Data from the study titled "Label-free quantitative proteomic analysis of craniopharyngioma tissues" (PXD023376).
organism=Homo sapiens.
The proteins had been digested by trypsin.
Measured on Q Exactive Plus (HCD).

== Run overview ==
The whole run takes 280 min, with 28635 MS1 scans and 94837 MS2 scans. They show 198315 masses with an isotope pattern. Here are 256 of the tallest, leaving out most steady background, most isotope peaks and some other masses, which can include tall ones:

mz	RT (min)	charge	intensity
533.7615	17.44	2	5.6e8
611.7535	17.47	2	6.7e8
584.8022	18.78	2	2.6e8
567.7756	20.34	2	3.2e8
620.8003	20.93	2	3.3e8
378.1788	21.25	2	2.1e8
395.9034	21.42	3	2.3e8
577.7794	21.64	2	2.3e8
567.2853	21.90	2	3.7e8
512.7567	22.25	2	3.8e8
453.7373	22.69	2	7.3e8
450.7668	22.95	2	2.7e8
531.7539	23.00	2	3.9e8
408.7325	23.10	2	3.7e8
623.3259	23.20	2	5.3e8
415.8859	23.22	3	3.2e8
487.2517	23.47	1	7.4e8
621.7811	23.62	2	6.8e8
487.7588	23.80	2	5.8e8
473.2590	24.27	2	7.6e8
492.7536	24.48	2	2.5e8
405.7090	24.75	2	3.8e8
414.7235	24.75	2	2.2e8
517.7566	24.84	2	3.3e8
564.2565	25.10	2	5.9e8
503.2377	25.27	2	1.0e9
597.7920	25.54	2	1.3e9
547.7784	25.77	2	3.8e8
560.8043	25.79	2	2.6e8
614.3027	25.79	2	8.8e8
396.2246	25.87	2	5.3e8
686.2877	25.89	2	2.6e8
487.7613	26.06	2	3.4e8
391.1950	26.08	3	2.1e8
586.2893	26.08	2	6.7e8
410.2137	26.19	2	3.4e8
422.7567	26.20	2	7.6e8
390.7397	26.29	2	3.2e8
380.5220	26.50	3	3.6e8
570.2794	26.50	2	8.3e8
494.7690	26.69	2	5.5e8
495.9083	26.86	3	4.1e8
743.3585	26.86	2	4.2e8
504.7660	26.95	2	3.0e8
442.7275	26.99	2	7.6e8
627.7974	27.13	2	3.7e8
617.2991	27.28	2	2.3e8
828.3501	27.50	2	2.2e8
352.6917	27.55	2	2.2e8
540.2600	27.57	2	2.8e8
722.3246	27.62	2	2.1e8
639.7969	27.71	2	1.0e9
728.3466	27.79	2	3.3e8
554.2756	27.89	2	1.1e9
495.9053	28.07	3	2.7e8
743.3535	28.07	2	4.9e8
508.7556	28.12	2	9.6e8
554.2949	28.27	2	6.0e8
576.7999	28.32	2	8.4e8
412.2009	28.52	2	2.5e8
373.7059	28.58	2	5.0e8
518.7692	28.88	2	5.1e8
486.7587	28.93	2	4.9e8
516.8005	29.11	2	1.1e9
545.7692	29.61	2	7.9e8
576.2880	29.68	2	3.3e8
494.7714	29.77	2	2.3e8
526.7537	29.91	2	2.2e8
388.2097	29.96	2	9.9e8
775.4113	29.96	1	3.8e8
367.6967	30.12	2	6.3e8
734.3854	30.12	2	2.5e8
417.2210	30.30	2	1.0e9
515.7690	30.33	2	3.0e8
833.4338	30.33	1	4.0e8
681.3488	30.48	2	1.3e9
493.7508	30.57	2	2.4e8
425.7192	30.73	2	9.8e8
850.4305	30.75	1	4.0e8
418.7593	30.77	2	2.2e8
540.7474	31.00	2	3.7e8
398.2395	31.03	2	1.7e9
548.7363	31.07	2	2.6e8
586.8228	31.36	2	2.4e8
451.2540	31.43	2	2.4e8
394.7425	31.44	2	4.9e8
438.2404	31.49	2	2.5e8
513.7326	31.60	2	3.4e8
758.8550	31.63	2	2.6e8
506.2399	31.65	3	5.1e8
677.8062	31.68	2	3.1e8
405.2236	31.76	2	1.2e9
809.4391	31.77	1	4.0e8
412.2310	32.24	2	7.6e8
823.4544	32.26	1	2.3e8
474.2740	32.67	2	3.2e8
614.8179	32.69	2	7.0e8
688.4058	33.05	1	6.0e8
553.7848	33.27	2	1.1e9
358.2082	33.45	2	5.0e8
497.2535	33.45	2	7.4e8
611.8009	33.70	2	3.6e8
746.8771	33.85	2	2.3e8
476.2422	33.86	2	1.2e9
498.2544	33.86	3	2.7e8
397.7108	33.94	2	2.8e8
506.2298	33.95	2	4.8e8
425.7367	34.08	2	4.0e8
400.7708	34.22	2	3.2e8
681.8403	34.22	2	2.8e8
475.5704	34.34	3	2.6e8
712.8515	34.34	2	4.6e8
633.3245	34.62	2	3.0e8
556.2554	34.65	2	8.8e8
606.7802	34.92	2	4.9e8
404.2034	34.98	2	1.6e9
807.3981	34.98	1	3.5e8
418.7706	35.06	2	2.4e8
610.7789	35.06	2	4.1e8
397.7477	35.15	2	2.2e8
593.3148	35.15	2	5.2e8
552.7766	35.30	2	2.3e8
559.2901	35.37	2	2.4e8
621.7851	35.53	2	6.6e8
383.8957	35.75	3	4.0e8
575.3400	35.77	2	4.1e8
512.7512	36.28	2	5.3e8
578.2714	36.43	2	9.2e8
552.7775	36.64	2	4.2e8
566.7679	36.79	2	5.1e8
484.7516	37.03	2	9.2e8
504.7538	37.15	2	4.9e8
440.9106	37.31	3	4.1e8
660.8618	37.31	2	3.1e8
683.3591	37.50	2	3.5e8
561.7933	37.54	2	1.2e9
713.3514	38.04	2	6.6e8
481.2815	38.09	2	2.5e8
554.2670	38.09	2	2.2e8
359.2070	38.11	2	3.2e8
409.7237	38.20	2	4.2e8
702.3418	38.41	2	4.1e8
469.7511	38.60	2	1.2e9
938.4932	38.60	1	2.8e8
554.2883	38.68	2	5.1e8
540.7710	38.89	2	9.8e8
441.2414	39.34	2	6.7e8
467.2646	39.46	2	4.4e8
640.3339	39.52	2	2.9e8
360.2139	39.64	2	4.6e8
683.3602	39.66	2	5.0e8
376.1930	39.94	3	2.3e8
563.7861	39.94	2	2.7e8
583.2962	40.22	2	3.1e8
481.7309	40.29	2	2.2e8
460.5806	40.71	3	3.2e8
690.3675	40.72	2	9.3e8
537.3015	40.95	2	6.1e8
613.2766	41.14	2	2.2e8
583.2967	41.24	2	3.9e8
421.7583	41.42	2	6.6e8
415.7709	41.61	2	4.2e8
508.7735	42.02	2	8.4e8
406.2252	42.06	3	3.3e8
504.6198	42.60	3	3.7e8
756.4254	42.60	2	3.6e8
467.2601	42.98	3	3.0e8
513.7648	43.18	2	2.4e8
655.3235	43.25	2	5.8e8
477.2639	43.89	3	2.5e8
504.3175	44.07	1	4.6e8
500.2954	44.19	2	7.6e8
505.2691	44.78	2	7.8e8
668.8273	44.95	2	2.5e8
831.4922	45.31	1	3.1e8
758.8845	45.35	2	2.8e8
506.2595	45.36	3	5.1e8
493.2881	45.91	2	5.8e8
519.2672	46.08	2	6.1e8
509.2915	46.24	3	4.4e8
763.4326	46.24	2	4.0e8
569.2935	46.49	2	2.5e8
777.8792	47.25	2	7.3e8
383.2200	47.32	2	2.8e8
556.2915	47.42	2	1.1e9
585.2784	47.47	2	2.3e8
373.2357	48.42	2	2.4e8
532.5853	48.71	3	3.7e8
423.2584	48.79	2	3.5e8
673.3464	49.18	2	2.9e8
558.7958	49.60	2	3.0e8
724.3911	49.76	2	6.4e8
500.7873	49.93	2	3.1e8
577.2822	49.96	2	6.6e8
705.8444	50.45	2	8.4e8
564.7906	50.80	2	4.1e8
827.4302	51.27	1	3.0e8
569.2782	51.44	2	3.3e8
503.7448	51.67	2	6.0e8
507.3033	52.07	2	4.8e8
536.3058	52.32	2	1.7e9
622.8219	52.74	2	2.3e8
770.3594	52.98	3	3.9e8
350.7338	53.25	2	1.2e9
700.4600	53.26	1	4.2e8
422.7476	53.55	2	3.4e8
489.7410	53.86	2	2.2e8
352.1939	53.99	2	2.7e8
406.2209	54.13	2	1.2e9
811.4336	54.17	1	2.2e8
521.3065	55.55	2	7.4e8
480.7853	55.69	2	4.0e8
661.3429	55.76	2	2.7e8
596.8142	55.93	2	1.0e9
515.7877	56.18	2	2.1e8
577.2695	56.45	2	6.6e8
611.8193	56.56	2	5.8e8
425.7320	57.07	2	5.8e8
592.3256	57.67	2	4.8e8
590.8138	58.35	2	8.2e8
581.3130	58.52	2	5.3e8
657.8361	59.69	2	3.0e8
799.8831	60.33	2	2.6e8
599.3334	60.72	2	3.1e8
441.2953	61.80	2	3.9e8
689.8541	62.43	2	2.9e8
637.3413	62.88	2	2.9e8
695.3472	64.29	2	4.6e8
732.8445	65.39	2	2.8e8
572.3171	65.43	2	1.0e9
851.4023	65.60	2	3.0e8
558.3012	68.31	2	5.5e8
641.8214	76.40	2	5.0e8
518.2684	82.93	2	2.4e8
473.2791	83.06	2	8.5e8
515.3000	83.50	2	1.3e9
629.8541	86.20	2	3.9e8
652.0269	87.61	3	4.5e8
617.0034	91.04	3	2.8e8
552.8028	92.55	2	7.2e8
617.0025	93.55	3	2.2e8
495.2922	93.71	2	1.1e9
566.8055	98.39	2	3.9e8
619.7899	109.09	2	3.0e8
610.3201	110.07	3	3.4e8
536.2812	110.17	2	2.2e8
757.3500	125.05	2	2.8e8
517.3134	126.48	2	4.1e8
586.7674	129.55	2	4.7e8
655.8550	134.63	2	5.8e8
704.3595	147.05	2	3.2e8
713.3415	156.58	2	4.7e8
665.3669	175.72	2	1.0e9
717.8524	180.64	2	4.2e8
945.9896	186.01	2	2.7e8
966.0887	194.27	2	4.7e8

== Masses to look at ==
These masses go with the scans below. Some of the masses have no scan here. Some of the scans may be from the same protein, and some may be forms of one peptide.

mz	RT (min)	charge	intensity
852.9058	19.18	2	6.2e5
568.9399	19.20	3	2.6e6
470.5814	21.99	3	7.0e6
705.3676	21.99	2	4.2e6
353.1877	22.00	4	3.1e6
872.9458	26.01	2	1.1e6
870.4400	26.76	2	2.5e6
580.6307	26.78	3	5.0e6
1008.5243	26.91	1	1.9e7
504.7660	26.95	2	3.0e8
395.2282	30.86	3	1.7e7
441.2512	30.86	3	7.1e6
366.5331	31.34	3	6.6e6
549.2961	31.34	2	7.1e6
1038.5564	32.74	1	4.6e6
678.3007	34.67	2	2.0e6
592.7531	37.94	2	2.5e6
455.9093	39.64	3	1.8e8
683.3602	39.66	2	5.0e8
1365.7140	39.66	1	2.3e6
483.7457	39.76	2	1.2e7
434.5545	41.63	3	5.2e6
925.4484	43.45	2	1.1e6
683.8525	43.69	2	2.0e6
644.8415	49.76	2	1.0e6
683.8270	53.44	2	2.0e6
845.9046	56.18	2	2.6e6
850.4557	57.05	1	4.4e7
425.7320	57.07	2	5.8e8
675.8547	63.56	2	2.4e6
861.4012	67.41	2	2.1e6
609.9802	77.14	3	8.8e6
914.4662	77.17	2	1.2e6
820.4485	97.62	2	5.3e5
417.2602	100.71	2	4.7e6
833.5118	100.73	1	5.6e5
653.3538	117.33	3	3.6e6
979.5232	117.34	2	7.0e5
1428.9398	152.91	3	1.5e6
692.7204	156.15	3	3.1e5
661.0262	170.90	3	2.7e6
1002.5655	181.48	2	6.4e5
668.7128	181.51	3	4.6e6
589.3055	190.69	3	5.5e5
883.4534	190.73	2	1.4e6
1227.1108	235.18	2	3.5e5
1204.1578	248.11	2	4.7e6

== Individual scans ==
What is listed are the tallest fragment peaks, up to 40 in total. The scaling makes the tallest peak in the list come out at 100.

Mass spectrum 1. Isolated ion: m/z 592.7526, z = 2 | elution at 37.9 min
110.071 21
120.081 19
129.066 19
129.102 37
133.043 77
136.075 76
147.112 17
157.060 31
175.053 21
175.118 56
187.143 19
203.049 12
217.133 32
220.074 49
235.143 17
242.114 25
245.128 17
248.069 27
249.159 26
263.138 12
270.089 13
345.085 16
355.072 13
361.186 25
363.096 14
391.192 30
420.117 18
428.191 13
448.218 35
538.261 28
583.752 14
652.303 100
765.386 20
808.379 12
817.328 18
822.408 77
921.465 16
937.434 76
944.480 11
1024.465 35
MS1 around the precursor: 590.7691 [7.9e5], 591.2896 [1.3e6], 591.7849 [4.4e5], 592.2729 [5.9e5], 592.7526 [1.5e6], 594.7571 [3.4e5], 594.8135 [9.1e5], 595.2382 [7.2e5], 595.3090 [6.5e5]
ID: C[Carbamidomethyl]SDGINFSER
Confidence: 0.99
Ions assigned:
- y1, 175.12
- y3, 391.19
- y4, 538.26
- y5, 652.30
- y6, 765.39
- y7, 822.41
- y8, 937.43
- y9, 1024.47
- b2, 248.07
- b3, 363.10
- b4, 420.12
- b3-H2O, 345.09
- a1, 133.04
- a2, 220.07
- p-H2O++, 583.75
- immonium F, 120.08

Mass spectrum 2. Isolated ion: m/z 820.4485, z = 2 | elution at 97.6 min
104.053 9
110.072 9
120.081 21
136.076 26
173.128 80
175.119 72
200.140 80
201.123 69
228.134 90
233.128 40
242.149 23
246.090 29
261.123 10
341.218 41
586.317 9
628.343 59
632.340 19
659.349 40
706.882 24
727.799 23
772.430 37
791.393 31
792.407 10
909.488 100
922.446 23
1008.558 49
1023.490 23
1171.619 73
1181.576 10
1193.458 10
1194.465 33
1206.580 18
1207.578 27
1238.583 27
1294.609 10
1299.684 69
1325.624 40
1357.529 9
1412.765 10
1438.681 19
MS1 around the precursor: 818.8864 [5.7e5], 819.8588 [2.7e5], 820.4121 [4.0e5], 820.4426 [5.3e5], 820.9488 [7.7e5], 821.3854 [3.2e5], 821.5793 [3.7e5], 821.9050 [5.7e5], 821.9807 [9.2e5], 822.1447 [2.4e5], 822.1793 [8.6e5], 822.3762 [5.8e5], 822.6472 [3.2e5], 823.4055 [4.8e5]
ID: NLIQYVHLGQEGIR
Confidence: 0.99
Ions assigned:
- y1, 175.12
- y6, 659.35
- y7, 772.43
- y8, 909.49
- y9, 1008.56
- y10, 1171.62
- y10++, 586.32
- y11, 1299.68
- y12, 1412.77
- y12++, 706.88
- b2, 228.13
- b3, 341.22
- b5, 632.34
- a2, 200.14
- IQ internal, 242.15
- immonium H, 110.07
- immonium Y, 136.08

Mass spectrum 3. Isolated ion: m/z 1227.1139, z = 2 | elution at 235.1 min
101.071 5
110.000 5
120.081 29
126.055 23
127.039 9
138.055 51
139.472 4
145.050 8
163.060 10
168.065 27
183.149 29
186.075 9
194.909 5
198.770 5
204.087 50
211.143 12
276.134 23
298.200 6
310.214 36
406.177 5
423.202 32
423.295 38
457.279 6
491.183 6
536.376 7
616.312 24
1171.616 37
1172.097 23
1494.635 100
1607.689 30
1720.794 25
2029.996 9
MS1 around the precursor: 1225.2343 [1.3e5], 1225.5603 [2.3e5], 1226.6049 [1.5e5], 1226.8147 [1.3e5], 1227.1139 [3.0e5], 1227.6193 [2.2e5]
ID: QFFPIVIIPTNDEQPEMFMR with an M+1 precursor
Confidence: 0.90
Ions assigned:
- y12, 1494.64
- y13, 1607.69
- y14, 1720.79
- y17, 2030.00
- b2, 276.13
- b3, 423.20
- b3-NH3, 406.18
- b5-NH3, 616.31
- a1, 101.07
- PI-CO internal, 183.15
- PI internal, 211.14
- PIV internal, 310.21
- PIVI internal, 423.30
- FPIV internal, 457.28
- PIVII internal, 536.38
- immonium F, 120.08

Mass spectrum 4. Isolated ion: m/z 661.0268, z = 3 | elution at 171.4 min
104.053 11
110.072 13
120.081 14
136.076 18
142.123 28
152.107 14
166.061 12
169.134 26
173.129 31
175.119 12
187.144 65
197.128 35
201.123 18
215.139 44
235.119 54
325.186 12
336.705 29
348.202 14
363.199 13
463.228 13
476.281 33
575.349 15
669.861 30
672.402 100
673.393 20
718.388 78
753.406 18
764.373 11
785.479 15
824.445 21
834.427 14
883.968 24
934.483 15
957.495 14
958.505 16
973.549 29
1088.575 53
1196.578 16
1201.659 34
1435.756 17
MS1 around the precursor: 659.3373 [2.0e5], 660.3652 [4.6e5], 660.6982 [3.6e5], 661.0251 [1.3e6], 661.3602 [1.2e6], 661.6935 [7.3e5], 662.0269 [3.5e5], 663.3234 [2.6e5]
ID: LTVTMPHIDGMLPVISTR
Confidence: 0.99
Ions assigned:
- y1, 175.12
- y3, 363.20
- y4, 476.28
- y5, 575.35
- y6, 672.40
- y6++, 336.71
- y7, 785.48
- y9, 973.55
- y10, 1088.58
- y11, 1201.66
- y12++, 669.86
- y13++, 718.39
- y15++, 834.43
- y16++, 883.97
- y17++, 934.48
- b2, 215.14
- b11, 1196.58
- b2-H2O, 197.13
- a2, 187.14
- TV-CO internal, 173.13
- TV internal, 201.12
- PH internal, 235.12
- PHI internal, 348.20
- PHID internal, 463.23
- immonium M, 104.05
- immonium H, 110.07

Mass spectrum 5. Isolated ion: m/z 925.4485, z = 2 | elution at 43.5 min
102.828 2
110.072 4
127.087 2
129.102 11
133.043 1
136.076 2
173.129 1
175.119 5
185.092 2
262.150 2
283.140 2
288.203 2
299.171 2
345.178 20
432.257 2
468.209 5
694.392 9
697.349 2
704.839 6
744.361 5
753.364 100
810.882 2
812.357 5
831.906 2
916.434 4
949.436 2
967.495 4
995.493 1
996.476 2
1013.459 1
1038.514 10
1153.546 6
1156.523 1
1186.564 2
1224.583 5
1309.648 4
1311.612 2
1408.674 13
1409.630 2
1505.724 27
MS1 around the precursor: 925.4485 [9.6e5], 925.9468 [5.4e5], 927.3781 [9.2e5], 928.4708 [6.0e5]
ID: KTDPPSADAGTDYVGISR
Confidence: 0.99
Ions assigned:
- y1, 175.12
- y2, 262.15
- y4, 432.26
- y6, 694.39
- y9, 967.50
- y10, 1038.51
- y11, 1153.55
- y12, 1224.58
- y13, 1311.61
- y14, 1408.67
- y14++, 704.84
- y15, 1505.72
- y15++, 753.36
- y16++, 810.88
- b3, 345.18
- b7, 697.35
- b12, 1156.52
- y15-H2O++, 744.36
- p-H2O++, 916.43
- PS internal, 185.09
- PPSAD internal, 468.21
- immonium Y, 136.08

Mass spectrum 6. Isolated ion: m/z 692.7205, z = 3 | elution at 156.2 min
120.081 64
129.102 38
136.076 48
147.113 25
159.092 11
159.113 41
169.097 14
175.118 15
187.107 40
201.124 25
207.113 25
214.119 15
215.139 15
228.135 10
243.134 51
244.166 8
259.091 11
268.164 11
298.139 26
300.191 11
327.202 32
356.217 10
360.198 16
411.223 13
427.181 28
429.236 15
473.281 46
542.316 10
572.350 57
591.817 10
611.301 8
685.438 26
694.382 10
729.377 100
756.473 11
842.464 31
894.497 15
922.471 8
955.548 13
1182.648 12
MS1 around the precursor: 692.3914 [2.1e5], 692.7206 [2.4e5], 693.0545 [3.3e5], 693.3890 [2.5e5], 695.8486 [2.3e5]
ID: LSPGLAGAAGVPAEEAIVLANR
Confidence: 0.90
Ions assigned:
- y1, 175.12
- y3, 360.20
- y4, 473.28
- y5, 572.35
- y6, 685.44
- y7, 756.47
- y11, 1182.65
- y11++, 591.82
- b2, 201.12
- b11, 894.50
- AGV internal, 228.14
- PGL internal, 268.16
- PAE internal, 298.14
- PAEE internal, 427.18
- PAEEAI internal, 611.30

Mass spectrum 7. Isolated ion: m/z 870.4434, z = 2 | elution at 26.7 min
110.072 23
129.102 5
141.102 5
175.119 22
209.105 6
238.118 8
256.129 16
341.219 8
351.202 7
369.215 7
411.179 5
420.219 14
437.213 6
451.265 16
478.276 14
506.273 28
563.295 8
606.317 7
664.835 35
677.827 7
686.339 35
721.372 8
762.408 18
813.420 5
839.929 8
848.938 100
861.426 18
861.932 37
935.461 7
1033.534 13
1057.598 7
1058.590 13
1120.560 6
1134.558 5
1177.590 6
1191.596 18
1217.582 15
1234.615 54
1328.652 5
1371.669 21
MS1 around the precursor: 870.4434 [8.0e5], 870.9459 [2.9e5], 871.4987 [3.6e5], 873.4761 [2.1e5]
ID: APSIHGGSGGR[Deamidated]GVSVSSAR
Confidence: 0.90
Ions assigned:
- y1, 175.12
- y4, 420.22
- y6, 606.32
- y8, 762.41
- y11, 1033.53
- y12, 1120.56
- y13, 1177.59
- y14, 1234.62
- y15, 1371.67
- y15++, 686.34
- b3, 256.13
- b4, 369.22
- b5, 506.27
- b6, 563.30
- b13, 1134.56
- y14-NH3, 1217.58
- y15-NH3++, 677.83
- b3-H2O, 238.12
- b4-H2O, 351.20
- a2, 141.10
- a4, 341.22
- a5, 478.28
- p-H2O++, 861.43
- p-NH3++, 861.93
- immonium H, 110.07

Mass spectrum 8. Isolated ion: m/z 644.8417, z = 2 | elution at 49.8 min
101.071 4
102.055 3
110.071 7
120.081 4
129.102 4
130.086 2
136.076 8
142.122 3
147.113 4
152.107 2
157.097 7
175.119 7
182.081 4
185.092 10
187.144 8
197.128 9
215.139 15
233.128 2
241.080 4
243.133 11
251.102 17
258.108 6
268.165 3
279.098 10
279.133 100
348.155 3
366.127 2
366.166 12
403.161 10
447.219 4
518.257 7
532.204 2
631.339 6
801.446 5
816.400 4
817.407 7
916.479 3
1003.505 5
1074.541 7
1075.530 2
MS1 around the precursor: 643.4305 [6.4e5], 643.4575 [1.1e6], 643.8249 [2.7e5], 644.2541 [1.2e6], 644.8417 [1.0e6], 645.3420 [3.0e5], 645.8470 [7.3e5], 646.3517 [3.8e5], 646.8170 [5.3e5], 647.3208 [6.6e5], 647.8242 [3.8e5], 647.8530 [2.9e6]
ID: LTASDGLLAGNEK
Confidence: 0.99
Ions assigned:
- y1, 147.11
- y4, 447.22
- y5, 518.26
- y6, 631.34
- y8, 801.45
- y9, 916.48
- y10, 1003.51
- y11, 1074.54
- b2, 215.14
- y1-H2O, 129.10
- y1-NH3, 130.09
- b2-H2O, 197.13
- b3-H2O, 268.17
- a2, 187.14
- immonium E, 102.06

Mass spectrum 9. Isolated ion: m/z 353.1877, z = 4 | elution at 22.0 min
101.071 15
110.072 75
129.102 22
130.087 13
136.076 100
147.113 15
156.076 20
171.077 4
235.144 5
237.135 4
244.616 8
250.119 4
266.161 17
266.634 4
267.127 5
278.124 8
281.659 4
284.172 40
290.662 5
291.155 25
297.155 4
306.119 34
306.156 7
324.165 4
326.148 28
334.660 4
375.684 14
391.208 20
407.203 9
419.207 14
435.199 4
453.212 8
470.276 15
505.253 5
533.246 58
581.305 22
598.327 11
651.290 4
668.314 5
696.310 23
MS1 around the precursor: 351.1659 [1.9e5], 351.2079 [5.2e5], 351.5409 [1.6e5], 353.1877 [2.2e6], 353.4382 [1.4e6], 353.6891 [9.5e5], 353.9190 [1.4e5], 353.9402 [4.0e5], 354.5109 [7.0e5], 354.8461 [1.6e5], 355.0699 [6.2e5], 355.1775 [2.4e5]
ID: QGHINYVQSVHK
Confidence: 0.90
Ions assigned:
- y1, 147.11
- y2, 284.17
- y4, 470.28
- y5, 598.33
- y1-H2O, 129.10
- y1-NH3, 130.09
- y2-H2O, 266.16
- y5-NH3, 581.31
- y5-H2O++, 290.66
- y5-NH3++, 291.16
- b3-NH3, 306.12
- b4-NH3, 419.21
- b5-NH3, 533.25
- b5-H2O++, 266.63
- b5-NH3++, 267.13
- b6-NH3, 696.31
- b9-H2O++, 505.25
- a1, 101.07
- VH internal, 237.14
- SVH-H2O internal, 306.16
- SVH internal, 324.17
- immonium H, 110.07
- immonium Y, 136.08

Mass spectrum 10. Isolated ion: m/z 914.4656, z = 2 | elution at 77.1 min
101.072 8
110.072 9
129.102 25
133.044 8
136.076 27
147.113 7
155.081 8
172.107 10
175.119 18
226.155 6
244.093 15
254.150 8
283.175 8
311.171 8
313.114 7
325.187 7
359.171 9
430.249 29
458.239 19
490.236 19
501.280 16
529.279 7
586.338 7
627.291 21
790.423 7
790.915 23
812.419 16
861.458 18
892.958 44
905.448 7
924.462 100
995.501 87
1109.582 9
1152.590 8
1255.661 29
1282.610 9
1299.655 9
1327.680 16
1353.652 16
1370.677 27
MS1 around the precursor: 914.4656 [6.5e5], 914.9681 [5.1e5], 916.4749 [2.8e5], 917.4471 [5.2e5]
ID: FGPGVAFR[Deamidated]APSIHGGSGGR
Confidence: 0.90
Ions assigned:
- y1, 175.12
- y6, 490.24
- y7, 627.29
- y10, 924.46
- y11, 995.50
- y12, 1152.59
- y13, 1299.66
- y17++, 812.42
- b4, 359.17
- b5, 458.24
- b6, 529.28
- a6, 501.28
- GP internal, 155.08
- PGV internal, 254.15
- GPGV internal, 311.17
- PGVA internal, 325.19
- immonium H, 110.07

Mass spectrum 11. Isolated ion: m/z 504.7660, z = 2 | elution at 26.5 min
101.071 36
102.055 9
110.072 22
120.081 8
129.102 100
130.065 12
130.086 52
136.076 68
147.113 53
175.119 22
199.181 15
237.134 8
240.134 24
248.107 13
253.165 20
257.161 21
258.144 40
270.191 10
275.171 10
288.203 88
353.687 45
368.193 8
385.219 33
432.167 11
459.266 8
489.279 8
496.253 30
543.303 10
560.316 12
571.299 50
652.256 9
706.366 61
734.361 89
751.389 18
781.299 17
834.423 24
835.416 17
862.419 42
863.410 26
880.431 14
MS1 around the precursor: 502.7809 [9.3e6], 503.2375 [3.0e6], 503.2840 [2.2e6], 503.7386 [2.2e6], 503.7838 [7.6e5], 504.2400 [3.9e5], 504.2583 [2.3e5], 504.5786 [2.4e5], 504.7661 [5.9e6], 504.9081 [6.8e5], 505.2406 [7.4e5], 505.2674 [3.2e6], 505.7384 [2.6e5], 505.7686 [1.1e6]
ID: IRDWYQK
Confidence: 0.99
Ions assigned:
- y1, 147.11
- y2, 275.17
- b2, 270.19
- b3, 385.22
- b4, 571.30
- b5, 734.36
- b6, 862.42
- y1-H2O, 129.10
- y1-NH3, 130.09
- y2-H2O, 257.16
- y2-NH3, 258.14
- b2-NH3, 253.17
- b3-NH3, 368.19
- a4, 543.30
- a5, 706.37
- a6, 834.42
- p-NH3++, 496.25
- immonium Q, 101.07
- immonium Y, 136.08

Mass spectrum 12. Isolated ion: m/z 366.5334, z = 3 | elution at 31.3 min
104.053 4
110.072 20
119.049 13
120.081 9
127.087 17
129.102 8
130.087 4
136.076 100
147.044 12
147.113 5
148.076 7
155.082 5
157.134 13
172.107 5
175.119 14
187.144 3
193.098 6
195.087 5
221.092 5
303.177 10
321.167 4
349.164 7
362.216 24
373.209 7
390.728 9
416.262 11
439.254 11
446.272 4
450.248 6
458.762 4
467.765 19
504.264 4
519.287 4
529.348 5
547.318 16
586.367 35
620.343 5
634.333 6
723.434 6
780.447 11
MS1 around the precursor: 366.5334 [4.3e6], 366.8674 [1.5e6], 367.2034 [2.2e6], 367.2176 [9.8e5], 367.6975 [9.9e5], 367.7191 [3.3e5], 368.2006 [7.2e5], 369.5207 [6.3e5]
ID: YGPGHGLLQR
Confidence: 0.99
Ions assigned:
- y1, 175.12
- y2, 303.18
- y3, 416.26
- y4, 529.35
- y5, 586.37
- y6, 723.43
- y6++, 362.22
- y7, 780.45
- y7++, 390.73
- y8++, 439.25
- y9++, 467.77
- b2, 221.09
- a2, 193.10
- GP-CO internal, 127.09
- GP internal, 155.08
- GH internal, 195.09
- GPGH internal, 349.16
- immonium H, 110.07
- immonium Y, 136.08

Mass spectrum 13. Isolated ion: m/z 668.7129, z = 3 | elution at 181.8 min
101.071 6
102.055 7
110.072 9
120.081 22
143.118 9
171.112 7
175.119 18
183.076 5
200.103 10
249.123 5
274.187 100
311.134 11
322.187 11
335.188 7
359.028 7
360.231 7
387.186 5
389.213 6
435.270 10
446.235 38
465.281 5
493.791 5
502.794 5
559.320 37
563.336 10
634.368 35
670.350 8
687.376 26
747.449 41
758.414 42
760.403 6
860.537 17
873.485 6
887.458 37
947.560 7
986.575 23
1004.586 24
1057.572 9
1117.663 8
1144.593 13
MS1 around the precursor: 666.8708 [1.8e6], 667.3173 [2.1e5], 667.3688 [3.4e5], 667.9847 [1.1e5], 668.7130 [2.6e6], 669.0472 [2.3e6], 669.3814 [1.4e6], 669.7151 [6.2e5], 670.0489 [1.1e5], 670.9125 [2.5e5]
ID: LAHIQALISGIEAQLGDVR
Confidence: 0.99
Ions assigned:
- y1, 175.12
- y2, 274.19
- y3, 389.21
- y4, 446.24
- y5, 559.32
- y6, 687.38
- y7, 758.41
- y8, 887.46
- y10, 1057.57
- y11, 1144.59
- b3, 322.19
- b4, 435.27
- b5, 563.34
- b6, 634.37
- b7, 747.45
- b8, 860.54
- b9, 947.56
- b10, 1004.59
- b10++, 502.79
- b11, 1117.66
- y6-NH3, 670.35
- y6-H2O++, 335.19
- b9-H2O++, 465.28
- b10-H2O, 986.58
- b10-H2O++, 493.79
- GI-CO internal, 143.12
- GI internal, 171.11
- QA internal, 200.10
- SGIE internal, 387.19
- immonium Q, 101.07
- immonium E, 102.06
- immonium H, 110.07

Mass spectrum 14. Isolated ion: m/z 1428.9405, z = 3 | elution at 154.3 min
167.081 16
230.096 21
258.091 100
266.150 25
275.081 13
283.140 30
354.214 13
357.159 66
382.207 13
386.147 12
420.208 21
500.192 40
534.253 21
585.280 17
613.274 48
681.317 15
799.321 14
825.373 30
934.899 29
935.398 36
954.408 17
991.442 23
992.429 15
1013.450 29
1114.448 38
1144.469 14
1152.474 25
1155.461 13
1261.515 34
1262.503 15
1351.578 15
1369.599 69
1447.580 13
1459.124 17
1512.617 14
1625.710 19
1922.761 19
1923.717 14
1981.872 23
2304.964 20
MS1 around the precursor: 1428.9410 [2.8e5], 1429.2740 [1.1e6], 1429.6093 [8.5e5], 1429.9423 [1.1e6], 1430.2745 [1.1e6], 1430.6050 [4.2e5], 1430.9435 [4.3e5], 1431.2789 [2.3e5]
ID: PC[Carbamidomethyl]VPPSC[Carbamidomethyl]HGYTLPGAC[Carbamidomethyl]NIPANVSNC[Carbamidomethyl]NWFC[Carbamidomethyl]EGSFNGSEK
Confidence: 0.90
Ions assigned:
- y4, 420.21
- y5, 534.25
- y6, 681.32
- y8, 825.37
- y9, 954.41
- y10, 1114.45
- y11, 1261.52
- y12, 1447.58
- y16, 1922.76
- y20++, 1152.47
- b2, 258.09
- b3, 357.16
- b8, 935.40
- b10, 1155.46
- b12, 1369.60
- b17++, 934.90
- b18, 1981.87
- b18++, 991.44
- b12-H2O, 1351.58
- a2, 230.10
- C[Carbamidomethyl]N internal, 275.08
- PAN internal, 283.14
- PANV internal, 382.21
- PGAC[Carbamidomethyl] internal, 386.15
- PGAC[Carbamidomethyl]N internal, 500.19
- PGAC[Carbamidomethyl]NI internal, 613.27

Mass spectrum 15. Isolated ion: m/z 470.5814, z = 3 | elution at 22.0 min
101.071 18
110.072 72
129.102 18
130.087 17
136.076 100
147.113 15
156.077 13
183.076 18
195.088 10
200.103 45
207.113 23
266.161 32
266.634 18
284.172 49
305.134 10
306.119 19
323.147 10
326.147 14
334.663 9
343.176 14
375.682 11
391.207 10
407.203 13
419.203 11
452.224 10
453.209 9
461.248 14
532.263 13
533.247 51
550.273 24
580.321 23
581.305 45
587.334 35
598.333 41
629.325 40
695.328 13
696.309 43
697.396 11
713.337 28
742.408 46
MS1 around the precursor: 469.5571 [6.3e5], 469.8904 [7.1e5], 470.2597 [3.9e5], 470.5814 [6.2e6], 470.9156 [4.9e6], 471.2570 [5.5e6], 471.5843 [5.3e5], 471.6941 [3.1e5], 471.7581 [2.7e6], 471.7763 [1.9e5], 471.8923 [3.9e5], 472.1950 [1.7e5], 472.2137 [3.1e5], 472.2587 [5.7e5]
The same neutral mass as scan 9, at another charge and at about the same time. Recurring here: that scan's y1, y2 and y5.
ID: QGHINYVQSVHK
Confidence: 0.99
Ions assigned:
- y1, 147.11
- y2, 284.17
- y5, 598.33
- y6, 697.40
- b3, 323.15
- b5, 550.27
- b6, 713.34
- y1-H2O, 129.10
- y1-NH3, 130.09
- y2-H2O, 266.16
- y5-H2O, 580.32
- y5-NH3, 581.31
- b3-H2O, 305.13
- b3-NH3, 306.12
- b4-NH3, 419.20
- b5-H2O, 532.26
- b5-NH3, 533.25
- b5-H2O++, 266.63
- b6-H2O, 695.33
- b6-NH3, 696.31
- a1, 101.07
- GH internal, 195.09
- QSVH internal, 452.22
- immonium H, 110.07
- immonium Y, 136.08

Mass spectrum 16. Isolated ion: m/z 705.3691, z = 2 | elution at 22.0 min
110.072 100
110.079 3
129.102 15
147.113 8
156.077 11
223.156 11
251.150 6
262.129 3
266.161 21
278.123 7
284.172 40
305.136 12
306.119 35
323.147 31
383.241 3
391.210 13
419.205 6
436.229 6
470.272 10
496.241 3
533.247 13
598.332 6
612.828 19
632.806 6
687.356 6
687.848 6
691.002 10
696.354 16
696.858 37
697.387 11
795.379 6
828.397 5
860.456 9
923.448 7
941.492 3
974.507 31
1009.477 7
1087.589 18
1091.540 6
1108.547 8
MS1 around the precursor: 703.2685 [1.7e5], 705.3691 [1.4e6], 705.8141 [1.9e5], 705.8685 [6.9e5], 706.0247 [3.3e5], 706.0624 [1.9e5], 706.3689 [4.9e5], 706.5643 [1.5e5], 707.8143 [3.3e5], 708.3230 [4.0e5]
The same neutral mass as scan 15, in a different charge state and at about the same time. Recurring here: that scan's b3, y1, y2 and y5.
ID: QGHINYVQSVHK
Confidence: 0.99
Ions assigned:
- y1, 147.11
- y2, 284.17
- y3, 383.24
- y4, 470.27
- y5, 598.33
- y7, 860.46
- y8, 974.51
- y9, 1087.59
- y10++, 612.83
- b3, 323.15
- b4, 436.23
- y1-H2O, 129.10
- y2-H2O, 266.16
- b3-H2O, 305.14
- b3-NH3, 306.12
- b4-NH3, 419.21
- b5-NH3, 533.25
- b7-NH3, 795.38
- b9-H2O, 1009.48
- b10-H2O, 1108.55
- p-NH3++, 696.86
- HI-CO internal, 223.16
- HI internal, 251.15
- immonium H, 110.07

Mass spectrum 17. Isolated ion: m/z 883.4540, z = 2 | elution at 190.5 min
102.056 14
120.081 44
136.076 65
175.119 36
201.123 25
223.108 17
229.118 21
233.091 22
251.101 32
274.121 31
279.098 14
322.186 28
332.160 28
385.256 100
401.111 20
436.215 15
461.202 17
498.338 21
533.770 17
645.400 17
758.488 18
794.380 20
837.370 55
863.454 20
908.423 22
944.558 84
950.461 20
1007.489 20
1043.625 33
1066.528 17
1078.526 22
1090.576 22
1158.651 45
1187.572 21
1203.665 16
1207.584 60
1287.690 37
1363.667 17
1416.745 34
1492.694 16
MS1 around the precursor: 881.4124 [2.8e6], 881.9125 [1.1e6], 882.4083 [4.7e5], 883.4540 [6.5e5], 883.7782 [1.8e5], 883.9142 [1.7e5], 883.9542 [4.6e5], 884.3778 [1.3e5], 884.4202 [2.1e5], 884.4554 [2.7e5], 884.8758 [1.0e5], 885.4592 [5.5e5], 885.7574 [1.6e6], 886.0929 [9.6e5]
ID: YSVEEDVGELFIPIR
Confidence: 0.99
Ions assigned:
- y1, 175.12
- y3, 385.26
- y4, 498.34
- y5, 645.40
- y6, 758.49
- y8, 944.56
- y9, 1043.63
- y10, 1158.65
- y11, 1287.69
- y12, 1416.75
- b2, 251.10
- b2-H2O, 233.09
- b3-H2O, 332.16
- b4-H2O, 461.20
- a2, 223.11
- VE-CO internal, 201.12
- VE internal, 229.12
- immonium E, 102.06
- immonium F, 120.08
- immonium Y, 136.08

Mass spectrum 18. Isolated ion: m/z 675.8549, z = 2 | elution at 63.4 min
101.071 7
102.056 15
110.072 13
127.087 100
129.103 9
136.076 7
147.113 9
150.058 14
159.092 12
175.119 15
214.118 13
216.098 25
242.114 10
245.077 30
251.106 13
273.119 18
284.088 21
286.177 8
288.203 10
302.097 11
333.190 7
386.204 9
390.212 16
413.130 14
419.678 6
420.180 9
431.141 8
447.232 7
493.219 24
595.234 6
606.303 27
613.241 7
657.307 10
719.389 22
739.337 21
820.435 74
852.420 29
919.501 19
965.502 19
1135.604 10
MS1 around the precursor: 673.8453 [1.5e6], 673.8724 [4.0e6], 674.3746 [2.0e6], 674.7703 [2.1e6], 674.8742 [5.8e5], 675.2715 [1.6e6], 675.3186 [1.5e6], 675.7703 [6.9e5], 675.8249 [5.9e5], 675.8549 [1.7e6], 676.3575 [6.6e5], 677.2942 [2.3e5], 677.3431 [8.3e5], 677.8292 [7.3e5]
ID: NTGLILYEGQSR
Confidence: 0.99
Ions assigned:
- y1, 175.12
- y3, 390.21
- y4, 447.23
- y6, 739.34
- y7, 852.42
- y8, 965.50
- y10, 1135.60
- b2, 216.10
- b3, 273.12
- b4, 386.20
- immonium Q, 101.07
- immonium E, 102.06
- immonium Y, 136.08

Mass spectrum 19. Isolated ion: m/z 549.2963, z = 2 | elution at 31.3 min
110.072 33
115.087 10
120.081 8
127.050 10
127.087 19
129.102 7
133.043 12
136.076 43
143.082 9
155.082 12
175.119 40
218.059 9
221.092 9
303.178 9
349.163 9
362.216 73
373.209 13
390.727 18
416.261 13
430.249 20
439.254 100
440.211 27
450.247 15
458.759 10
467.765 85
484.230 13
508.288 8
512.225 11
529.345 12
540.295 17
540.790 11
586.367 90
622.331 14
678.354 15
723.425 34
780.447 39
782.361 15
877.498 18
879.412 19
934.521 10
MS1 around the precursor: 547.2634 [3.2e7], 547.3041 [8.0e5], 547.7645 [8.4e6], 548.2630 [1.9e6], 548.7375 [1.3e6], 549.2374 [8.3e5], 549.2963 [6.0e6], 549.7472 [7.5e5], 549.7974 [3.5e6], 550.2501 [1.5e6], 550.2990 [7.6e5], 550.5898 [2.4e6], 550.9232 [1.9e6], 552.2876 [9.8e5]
The same neutral mass as scan 12, in a different charge state and at about the same time. Shared peaks include scan 12's y4, y5, y6, y6++, y7, y7++, y8++ and y9++.
ID: YGPGHGLLQR
Confidence: 0.99
Ions assigned:
- y1, 175.12
- y2, 303.18
- y3, 416.26
- y4, 529.35
- y5, 586.37
- y6, 723.43
- y6++, 362.22
- y7, 780.45
- y7++, 390.73
- y8, 877.50
- y8++, 439.25
- y9, 934.52
- y9++, 467.77
- b2, 221.09
- b5, 512.23
- a5, 484.23
- p-H2O++, 540.30
- GP-CO internal, 127.09
- GP internal, 155.08
- GPGH internal, 349.16
- immonium H, 110.07
- immonium Y, 136.08
Apparently also in the isolation window: C[Carbamidomethyl]GPC[Carbamidomethyl]NSFVR, charge 2, m/z 548.74; its peaks: b2 218.06, y4 508.29, y5 622.33, y6 782.36, y7 879.41

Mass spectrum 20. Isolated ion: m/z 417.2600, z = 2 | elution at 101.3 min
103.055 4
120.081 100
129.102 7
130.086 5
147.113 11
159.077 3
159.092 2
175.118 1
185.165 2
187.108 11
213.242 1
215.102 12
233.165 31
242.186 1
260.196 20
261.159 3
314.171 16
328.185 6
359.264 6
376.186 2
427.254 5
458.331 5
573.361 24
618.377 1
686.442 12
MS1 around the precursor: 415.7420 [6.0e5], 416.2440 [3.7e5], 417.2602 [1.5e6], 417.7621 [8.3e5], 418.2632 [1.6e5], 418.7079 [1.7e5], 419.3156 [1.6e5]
ID: FLDVVLK
Confidence: 0.99
Ions assigned:
- y1, 147.11
- y2, 260.20
- y3, 359.26
- y4, 458.33
- y5, 573.36
- y6, 686.44
- b2, 261.16
- b3, 376.19
- y1-H2O, 129.10
- y1-NH3, 130.09
- y2-H2O, 242.19
- a2, 233.17
- DV-CO internal, 187.11
- DV internal, 215.10
- DVV internal, 314.17
- LDV internal, 328.19
- LDVV internal, 427.25
- immonium F, 120.08

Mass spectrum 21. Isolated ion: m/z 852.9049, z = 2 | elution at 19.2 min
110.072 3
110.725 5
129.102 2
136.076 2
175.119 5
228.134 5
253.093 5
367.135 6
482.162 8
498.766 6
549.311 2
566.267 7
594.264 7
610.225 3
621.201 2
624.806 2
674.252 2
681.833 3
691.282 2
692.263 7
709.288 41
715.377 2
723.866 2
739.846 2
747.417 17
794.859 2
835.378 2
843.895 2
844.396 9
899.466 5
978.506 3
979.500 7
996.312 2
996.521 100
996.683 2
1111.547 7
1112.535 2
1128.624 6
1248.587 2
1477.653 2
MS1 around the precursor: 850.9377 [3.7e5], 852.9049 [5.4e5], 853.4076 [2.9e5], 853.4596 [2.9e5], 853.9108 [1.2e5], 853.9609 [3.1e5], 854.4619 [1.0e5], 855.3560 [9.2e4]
ID: VQDNHDPPNQSGLQR
Confidence: 0.99
Ions assigned:
- y1, 175.12
- y8, 899.47
- y9, 996.52
- y9++, 498.77
- y10, 1111.55
- y11, 1248.59
- y11++, 624.81
- y12++, 681.83
- b2, 228.13
- b5, 594.26
- b6, 709.29
- y9-H2O, 978.51
- y9-NH3, 979.50
- y14-NH3++, 794.86
- b6-H2O, 691.28
- b6-NH3, 692.26
- a5, 566.27
- p-H2O++, 843.90
- p-NH3++, 844.40
- HD internal, 253.09
- DNH internal, 367.14
- DNHD internal, 482.16
- immonium H, 110.07

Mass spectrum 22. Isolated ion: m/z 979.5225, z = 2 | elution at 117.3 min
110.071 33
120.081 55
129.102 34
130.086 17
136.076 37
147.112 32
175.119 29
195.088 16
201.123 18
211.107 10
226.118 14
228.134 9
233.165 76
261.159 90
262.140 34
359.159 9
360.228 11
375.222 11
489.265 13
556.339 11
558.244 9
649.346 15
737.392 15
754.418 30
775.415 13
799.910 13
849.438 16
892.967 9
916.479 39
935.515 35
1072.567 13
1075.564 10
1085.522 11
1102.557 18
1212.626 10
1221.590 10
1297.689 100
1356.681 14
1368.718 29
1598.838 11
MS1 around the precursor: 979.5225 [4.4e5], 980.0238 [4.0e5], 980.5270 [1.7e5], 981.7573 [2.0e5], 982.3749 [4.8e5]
ID: FIVTEAPQHGYLLNLDK
Confidence: 0.99
Ions assigned:
- y1, 147.11
- y2, 262.14
- y3, 375.22
- y4, 489.27
- y8, 935.52
- y9, 1072.57
- y11, 1297.69
- y11++, 649.35
- y12, 1368.72
- y14++, 799.91
- y15++, 849.44
- b2, 261.16
- b3, 360.23
- b12, 1356.68
- y1-H2O, 129.10
- y1-NH3, 130.09
- a2, 233.17
- HG internal, 195.09
- VT internal, 201.12
- PQ internal, 226.12
- LN internal, 228.13
- immonium H, 110.07
- immonium F, 120.08
- immonium Y, 136.08

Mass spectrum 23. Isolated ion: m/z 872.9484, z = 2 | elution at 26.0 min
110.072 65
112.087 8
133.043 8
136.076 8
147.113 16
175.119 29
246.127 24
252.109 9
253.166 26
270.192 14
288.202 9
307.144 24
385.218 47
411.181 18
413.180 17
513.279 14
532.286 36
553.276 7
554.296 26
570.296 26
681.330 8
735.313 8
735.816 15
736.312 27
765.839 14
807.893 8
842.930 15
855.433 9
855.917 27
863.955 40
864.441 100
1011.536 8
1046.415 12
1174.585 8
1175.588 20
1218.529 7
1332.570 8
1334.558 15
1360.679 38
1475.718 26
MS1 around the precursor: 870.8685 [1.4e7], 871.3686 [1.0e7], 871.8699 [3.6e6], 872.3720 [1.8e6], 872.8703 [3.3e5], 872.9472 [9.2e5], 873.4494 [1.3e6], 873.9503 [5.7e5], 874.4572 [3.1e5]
Compared with scan 11, the neutral mass is about 736.36 Da heavier. Shared peaks include that scan's b2 and b3. Shifted by that mass: that scan's y2 to 1011.54 (y9 here).
ID: IRDWYQK[Carbamidomethyl]QGPGPSR
Confidence: 0.75
Ions assigned:
- y1, 175.12
- y5, 513.28
- y6, 570.30
- y9, 1011.54
- y10, 1174.59
- y11, 1360.68
- y12, 1475.72
- b2, 270.19
- b3, 385.22
- b8, 1175.59
- y6-NH3, 553.28
- y7-NH3, 681.33
- y13-NH3++, 807.89
- b2-NH3, 253.17
- p-H2O++, 863.96
- p-NH3++, 864.44
- immonium R-NH3, 112.09
- immonium Y, 136.08

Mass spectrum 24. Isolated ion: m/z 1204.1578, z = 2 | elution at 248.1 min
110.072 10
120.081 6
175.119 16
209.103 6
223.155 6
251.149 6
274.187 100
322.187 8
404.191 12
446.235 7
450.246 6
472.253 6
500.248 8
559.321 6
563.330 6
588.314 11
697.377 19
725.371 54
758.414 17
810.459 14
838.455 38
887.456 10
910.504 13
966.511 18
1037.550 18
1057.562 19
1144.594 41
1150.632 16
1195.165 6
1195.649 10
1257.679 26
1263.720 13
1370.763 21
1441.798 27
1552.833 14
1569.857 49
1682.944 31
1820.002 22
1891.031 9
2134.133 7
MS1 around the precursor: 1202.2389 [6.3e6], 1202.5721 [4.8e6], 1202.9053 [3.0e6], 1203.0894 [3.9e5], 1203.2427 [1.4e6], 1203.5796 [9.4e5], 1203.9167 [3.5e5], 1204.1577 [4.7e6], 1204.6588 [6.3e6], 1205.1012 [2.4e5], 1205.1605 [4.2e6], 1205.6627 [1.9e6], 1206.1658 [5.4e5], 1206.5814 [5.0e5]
Relative to scan 13, the neutral mass is about 403.18 Da heavier. The peaks in common include scan 13's y1, y2, y4, y5, y7, y8, y10 and y11. Shifted by that mass: scan 13's b3 to 725.37 (b7 here), b4 to 838.46 (b8 here), b5 to 966.51 (b9 here), b6 to 1037.55 (b10 here), b7 to 1150.63 (b11 here).
ID: FGAQLAHIQALISGIEAQLGDVR
Confidence: 0.99
Ions assigned:
- y1, 175.12
- y2, 274.19
- y4, 446.24
- y5, 559.32
- y7, 758.41
- y8, 887.46
- y10, 1057.56
- y11, 1144.59
- y12, 1257.68
- y13, 1370.76
- y14, 1441.80
- y15, 1569.86
- y16, 1682.94
- y17, 1820.00
- y17++, 910.50
- y18, 1891.03
- b4, 404.19
- b6, 588.31
- b7, 725.37
- b8, 838.46
- b9, 966.51
- b10, 1037.55
- b11, 1150.63
- b12, 1263.72
- b21, 2134.13
- y15-NH3, 1552.83
- b5-NH3, 500.25
- a7, 697.38
- a8, 810.46
- p-NH3++, 1195.65
- AH internal, 209.10
- HI-CO internal, 223.16
- HI internal, 251.15
- LAH internal, 322.19
- QLAH internal, 450.25
- immonium H, 110.07
- immonium F, 120.08

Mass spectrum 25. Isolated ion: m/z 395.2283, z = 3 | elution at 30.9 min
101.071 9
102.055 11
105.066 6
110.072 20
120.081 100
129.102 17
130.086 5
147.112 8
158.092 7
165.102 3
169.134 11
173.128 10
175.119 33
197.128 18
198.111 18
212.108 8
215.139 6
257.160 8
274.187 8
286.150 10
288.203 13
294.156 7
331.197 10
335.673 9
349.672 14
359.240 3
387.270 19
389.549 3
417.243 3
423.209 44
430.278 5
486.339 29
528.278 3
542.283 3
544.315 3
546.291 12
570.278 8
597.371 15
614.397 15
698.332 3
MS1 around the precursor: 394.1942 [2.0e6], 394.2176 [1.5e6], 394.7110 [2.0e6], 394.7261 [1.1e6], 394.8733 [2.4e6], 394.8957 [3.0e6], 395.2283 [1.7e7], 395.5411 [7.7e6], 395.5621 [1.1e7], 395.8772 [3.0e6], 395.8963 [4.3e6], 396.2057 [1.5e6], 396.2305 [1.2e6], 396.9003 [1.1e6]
ID: REHFQVLVR
Confidence: 0.99
Ions assigned:
- y1, 175.12
- y2, 274.19
- y3, 387.27
- y4, 486.34
- y5, 614.40
- b2, 286.15
- b3, 423.21
- b3++, 212.11
- b4, 570.28
- b5, 698.33
- b5++, 349.67
- y1-NH3, 158.09
- y2-NH3, 257.16
- y5-NH3, 597.37
- a4, 542.28
- p-NH3+++, 389.55
- immonium Q, 101.07
- immonium E, 102.06
- immonium H, 110.07
- immonium F, 120.08

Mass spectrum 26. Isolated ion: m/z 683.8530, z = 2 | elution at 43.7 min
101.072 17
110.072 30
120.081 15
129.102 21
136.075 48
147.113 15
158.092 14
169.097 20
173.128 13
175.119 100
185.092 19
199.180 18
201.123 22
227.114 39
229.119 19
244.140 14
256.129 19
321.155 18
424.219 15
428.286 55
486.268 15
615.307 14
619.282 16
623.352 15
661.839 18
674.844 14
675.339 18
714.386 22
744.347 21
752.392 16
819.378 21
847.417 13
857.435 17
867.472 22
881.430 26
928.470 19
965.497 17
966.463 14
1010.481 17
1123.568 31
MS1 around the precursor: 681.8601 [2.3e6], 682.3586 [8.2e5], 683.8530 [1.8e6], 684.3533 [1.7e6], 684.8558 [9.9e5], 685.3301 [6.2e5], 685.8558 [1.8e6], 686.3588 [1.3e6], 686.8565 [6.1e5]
ID: SRLEQ[Deamidated]EIATYR
Confidence: 0.99
Ions assigned:
- y1, 175.12
- y5, 623.35
- y6, 752.39
- y7, 881.43
- y8, 1010.48
- y9, 1123.57
- b2, 244.14
- b4, 486.27
- b5, 615.31
- b6, 744.35
- b7, 857.44
- b8, 928.47
- y1-NH3, 158.09
- y2-NH3, 321.16
- b2-NH3, 227.11
- p-H2O++, 674.84
- p-NH3++, 675.34
- immonium Y, 136.08

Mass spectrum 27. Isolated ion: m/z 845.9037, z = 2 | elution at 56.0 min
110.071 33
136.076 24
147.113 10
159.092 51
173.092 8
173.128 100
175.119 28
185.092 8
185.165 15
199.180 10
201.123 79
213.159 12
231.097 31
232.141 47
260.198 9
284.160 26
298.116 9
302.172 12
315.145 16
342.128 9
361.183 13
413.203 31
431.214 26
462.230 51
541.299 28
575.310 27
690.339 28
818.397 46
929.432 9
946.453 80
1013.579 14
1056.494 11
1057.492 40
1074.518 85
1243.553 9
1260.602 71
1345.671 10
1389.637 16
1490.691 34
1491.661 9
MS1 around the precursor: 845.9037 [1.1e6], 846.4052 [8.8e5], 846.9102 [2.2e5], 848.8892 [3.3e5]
ID: TVTEWQQQDITEGR
Confidence: 0.99
Ions assigned:
- y1, 175.12
- y2, 232.14
- y3, 361.18
- y4, 462.23
- y5, 575.31
- y6, 690.34
- y7, 818.40
- y8, 946.45
- y9, 1074.52
- y10, 1260.60
- y11, 1389.64
- y12, 1490.69
- b2, 201.12
- b3, 302.17
- b4, 431.21
- y8-NH3, 929.43
- y9-NH3, 1057.49
- b3-H2O, 284.16
- b4-H2O, 413.20
- a2, 173.13
- TE internal, 231.10
- WQ internal, 315.15
- immonium W, 159.09

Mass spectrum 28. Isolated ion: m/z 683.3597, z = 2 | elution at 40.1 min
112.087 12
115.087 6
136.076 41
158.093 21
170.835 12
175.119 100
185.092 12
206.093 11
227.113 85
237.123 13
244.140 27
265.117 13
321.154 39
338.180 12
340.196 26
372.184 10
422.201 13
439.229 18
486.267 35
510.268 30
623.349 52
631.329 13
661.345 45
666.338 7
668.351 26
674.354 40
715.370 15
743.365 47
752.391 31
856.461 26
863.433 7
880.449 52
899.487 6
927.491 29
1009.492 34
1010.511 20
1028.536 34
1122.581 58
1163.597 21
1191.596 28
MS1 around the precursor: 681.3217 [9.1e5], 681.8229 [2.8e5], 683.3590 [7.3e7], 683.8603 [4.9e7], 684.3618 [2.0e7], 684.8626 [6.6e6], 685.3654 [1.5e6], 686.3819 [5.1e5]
Relative to scan 26, this peptide measures about 0.99 Da lighter. Recurring here: scan 26's b2, b4, y1, y5 and y6. Moved by the same mass: scan 26's b6 to 743.37, b7 to 856.46, b8 to 927.49, y7 to 880.45, y8 to 1009.49.
ID: SRLEQEIATYR
Confidence: 0.99
Ions assigned:
- y1, 175.12
- y2, 338.18
- y3, 439.23
- y4, 510.27
- y5, 623.35
- y6, 752.39
- y7, 880.45
- y8, 1009.49
- y9, 1122.58
- b2, 244.14
- b4, 486.27
- b6, 743.37
- b6++, 372.18
- b7, 856.46
- b8, 927.49
- b9, 1028.54
- b10, 1191.60
- y1-NH3, 158.09
- y2-NH3, 321.15
- y3-NH3, 422.20
- y7-NH3, 863.43
- y10-NH3++, 631.33
- b2-NH3, 227.11
- b3-NH3, 340.20
- a6, 715.37
- a8, 899.49
- a10, 1163.60
- p-H2O++, 674.35
- TY-CO internal, 237.12
- TY internal, 265.12
- immonium R-NH3, 112.09
- immonium Y, 136.08

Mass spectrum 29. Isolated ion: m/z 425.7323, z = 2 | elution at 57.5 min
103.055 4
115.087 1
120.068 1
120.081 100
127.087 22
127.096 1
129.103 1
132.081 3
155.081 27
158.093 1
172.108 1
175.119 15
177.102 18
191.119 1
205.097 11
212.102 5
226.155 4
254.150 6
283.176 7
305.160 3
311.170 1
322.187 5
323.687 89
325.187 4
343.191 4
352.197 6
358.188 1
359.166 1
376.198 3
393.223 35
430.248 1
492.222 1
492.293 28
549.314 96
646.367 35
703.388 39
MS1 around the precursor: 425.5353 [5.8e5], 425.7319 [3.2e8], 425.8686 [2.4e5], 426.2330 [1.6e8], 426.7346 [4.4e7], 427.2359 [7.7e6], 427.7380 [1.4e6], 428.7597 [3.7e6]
Relative to scan 10, the neutral mass is about 977.47 Da lighter. Shared peaks include scan 10's y1. Shifted by that mass, divided by the ion's charge: that scan's y13 to 322.19 (y2 here), y17++ to 323.69 (y6++ here).
ID: FGPGVAFR
Confidence: 0.99
Ions assigned:
- y1, 175.12
- y2, 322.19
- y3, 393.22
- y4, 492.29
- y5, 549.31
- y6, 646.37
- y6++, 323.69
- y7, 703.39
- y7++, 352.20
- b2, 205.10
- y1-NH3, 158.09
- y2-NH3, 305.16
- y3-NH3, 376.20
- a2, 177.10
- GP-CO internal, 127.09
- GP internal, 155.08
- GPG internal, 212.10
- PGV internal, 254.15
- GPGV internal, 311.17
- PGVA internal, 325.19
- immonium F, 120.08

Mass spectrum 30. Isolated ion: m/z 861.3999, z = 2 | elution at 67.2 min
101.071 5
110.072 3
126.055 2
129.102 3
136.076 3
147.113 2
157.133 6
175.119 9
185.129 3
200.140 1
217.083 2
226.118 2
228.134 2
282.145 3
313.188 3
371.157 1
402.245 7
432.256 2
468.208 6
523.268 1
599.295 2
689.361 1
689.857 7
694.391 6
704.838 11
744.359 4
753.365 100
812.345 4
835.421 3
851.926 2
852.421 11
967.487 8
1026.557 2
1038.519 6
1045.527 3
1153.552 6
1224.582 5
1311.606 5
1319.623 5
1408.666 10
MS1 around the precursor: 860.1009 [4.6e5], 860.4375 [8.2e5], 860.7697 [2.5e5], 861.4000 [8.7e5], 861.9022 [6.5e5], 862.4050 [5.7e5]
Compared with scan 5, the neutral mass is about 128.10 Da lighter. The peaks in common include scan 5's y9, y10, y11, y12, y13, y14, y14++ and y15++. Moved by the same mass: scan 5's b3 to 217.08 (b2 here).
ID: TDPPSADAGTDYVGISR
Confidence: 0.99
Ions assigned:
- y1, 175.12
- y4, 432.26
- y6, 694.39
- y9, 967.49
- y10, 1038.52
- y11, 1153.55
- y12, 1224.58
- y13, 1311.61
- y14, 1408.67
- y14++, 704.84
- y15++, 753.37
- b2, 217.08
- b9, 812.35
- y15-H2O++, 744.36
- PPS internal, 282.15
- PSAD internal, 371.16
- PPSAD internal, 468.21
- immonium Y, 136.08

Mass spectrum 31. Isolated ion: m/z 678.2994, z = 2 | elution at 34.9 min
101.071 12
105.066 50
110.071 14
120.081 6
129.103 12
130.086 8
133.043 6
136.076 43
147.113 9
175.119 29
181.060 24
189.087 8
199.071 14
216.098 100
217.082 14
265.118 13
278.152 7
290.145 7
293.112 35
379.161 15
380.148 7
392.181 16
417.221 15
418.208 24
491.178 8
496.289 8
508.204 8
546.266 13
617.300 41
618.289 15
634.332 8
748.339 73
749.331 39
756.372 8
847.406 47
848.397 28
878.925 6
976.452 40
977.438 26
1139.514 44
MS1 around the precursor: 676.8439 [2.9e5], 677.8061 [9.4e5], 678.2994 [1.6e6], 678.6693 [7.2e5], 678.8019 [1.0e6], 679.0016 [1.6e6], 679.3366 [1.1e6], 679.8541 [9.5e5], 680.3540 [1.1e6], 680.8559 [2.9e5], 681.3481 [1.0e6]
ID: SQYEVMAEQNR with an M+1 precursor
Confidence: 0.85
Runners-up: SQ[Deamidated]YEVMAEQNR, 0.05
Ions assigned, assuming the first:
- y1, 175.12
- y3, 417.22
- y4, 546.27
- y5, 617.30
- y6, 748.34
- y7, 847.41
- y8, 976.45
- y9, 1139.51
- b2, 216.10
- b3, 379.16
- b4, 508.20
- b2-NH3, 199.07
- b4-NH3, 491.18
- YE-CO internal, 265.12
- YE internal, 293.11
- YEV internal, 392.18
- immonium Q, 101.07
- immonium Y, 136.08

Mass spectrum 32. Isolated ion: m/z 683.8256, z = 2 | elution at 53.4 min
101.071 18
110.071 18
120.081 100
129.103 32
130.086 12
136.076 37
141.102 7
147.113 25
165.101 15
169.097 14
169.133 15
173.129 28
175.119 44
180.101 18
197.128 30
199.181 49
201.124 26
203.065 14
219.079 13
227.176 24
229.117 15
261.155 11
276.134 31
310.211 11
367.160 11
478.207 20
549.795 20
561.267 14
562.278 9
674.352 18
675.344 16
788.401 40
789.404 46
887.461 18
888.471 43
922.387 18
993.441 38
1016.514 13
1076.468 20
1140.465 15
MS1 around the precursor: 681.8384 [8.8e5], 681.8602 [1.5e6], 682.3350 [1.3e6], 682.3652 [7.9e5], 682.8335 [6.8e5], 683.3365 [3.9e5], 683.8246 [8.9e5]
ID: ILM[Oxidation]ATDLDSEDK
Confidence: 0.90
Ions assigned:
- y1, 147.11
- y4, 478.21
- y8, 922.39
- y9, 993.44
- y10, 1140.47
- b2, 227.18
- y1-H2O, 129.10
- y1-NH3, 130.09
- y10-CH4SO, 1076.47
- b3-CH4SO, 310.21
- a2, 199.18

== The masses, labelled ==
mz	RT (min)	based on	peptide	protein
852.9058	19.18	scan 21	VQDNHDPPNQSGLQR	FREM2
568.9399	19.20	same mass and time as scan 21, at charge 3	VQDNHDPPNQSGLQR	FREM2
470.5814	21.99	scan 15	QGHINYVQSVHK	FREM2
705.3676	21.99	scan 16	QGHINYVQSVHK	FREM2
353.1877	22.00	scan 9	QGHINYVQSVHK	FREM2
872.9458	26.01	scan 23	IRDWYQK[Carbamidomethyl]QGPGPSR (uncertain)	KRT19 (or a close relative), if the peptide is right
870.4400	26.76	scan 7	APSIHGGSGGR[Deamidated]GVSVSSAR	KRT19 (or a close relative)
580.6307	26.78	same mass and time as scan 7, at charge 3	APSIHGGSGGR[Deamidated]GVSVSSAR	KRT19 (or a close relative)
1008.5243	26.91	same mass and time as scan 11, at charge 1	IRDWYQK	KRT19 (or a close relative)
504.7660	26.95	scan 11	IRDWYQK	KRT19 (or a close relative)
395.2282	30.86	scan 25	REHFQVLVR	FREM2
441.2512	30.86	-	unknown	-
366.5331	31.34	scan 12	YGPGHGLLQR	FREM2
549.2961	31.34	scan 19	YGPGHGLLQR	FREM2
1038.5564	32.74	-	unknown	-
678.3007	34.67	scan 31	SQYEVMAEQNR with an M+1 precursor (modification uncertain)	KRT19 (or a close relative)
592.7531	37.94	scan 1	C[Carbamidomethyl]SDGINFSER	FREM2
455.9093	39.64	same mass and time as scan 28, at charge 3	SRLEQEIATYR	KRT19 (or a close relative)
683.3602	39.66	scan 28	SRLEQEIATYR	KRT19 (or a close relative)
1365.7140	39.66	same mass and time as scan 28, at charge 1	SRLEQEIATYR	KRT19 (or a close relative)
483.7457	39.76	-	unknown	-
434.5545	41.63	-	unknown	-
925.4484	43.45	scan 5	KTDPPSADAGTDYVGISR	FREM2
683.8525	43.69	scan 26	SRLEQ[Deamidated]EIATYR	KRT19 (or a close relative)
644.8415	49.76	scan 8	LTASDGLLAGNEK	KRT19 (or a close relative)
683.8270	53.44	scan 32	ILM[Oxidation]ATDLDSEDK	FREM2
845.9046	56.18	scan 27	TVTEWQQQDITEGR	FREM2
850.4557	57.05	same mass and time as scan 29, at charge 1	FGPGVAFR	KRT19 (or a close relative)
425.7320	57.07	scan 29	FGPGVAFR	KRT19 (or a close relative)
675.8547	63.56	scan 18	NTGLILYEGQSR	FREM2
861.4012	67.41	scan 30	TDPPSADAGTDYVGISR	FREM2
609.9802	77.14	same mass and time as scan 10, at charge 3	FGPGVAFR[Deamidated]APSIHGGSGGR	KRT19 (or a close relative)
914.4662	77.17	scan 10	FGPGVAFR[Deamidated]APSIHGGSGGR	KRT19 (or a close relative)
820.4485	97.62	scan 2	NLIQYVHLGQEGIR	FREM2
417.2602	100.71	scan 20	FLDVVLK	FREM2
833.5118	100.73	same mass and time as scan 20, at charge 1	FLDVVLK	FREM2
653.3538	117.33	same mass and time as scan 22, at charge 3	FIVTEAPQHGYLLNLDK	FREM2
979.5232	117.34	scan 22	FIVTEAPQHGYLLNLDK	FREM2
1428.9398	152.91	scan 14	PC[Carbamidomethyl]VPPSC[Carbamidomethyl]HGYTLPGAC[Carbamidomethyl]NIPANVSNC[Carbamidomethyl]NWFC[Carbamidomethyl]EGSFNGSEK	-
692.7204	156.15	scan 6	LSPGLAGAAGVPAEEAIVLANR	FREM2
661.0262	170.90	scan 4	LTVTMPHIDGMLPVISTR	FREM2
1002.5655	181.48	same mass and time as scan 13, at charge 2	LAHIQALISGIEAQLGDVR	KRT19 (or a close relative)
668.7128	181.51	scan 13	LAHIQALISGIEAQLGDVR	KRT19 (or a close relative)
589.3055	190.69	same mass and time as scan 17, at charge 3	YSVEEDVGELFIPIR	FREM2
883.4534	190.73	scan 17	YSVEEDVGELFIPIR	FREM2
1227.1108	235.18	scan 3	QFFPIVIIPTNDEQPEMFMR with an M+1 precursor	FREM2
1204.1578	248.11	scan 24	FGAQLAHIQALISGIEAQLGDVR	KRT19 (or a close relative)

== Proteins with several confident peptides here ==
- Scans 1, 2, 3, 4, 5, 6, 9, 12, 15, 16, 17, 18, 19, 20, 21, 22, 25, 27, 30 and 32: 17 peptides of FRAS1-related extracellular matrix protein 2 (FREM2, Q5SZK8). These scans cover residues 56-77, 300-308, 444-455, 639-652, 674-688, 1143-1154, 1167-1196, 1326-1337, 1345-1354, 1378-1391, 1698-1714, 1786-1792, 1891-1905, 2049-2066 and 2542-2559 of its 3169 residues.
- Scans 7, 8, 10, 11, 13, 24, 26, 28, 29 and 31: 9 peptides of Keratin, type I cytoskeletal 19 (KRT19, P08727). These scans cover residues 25-51, 69-81, 112-118, 254-264, 331-353 and 371-381 of its 400 residues. Scan 23 may belong here too.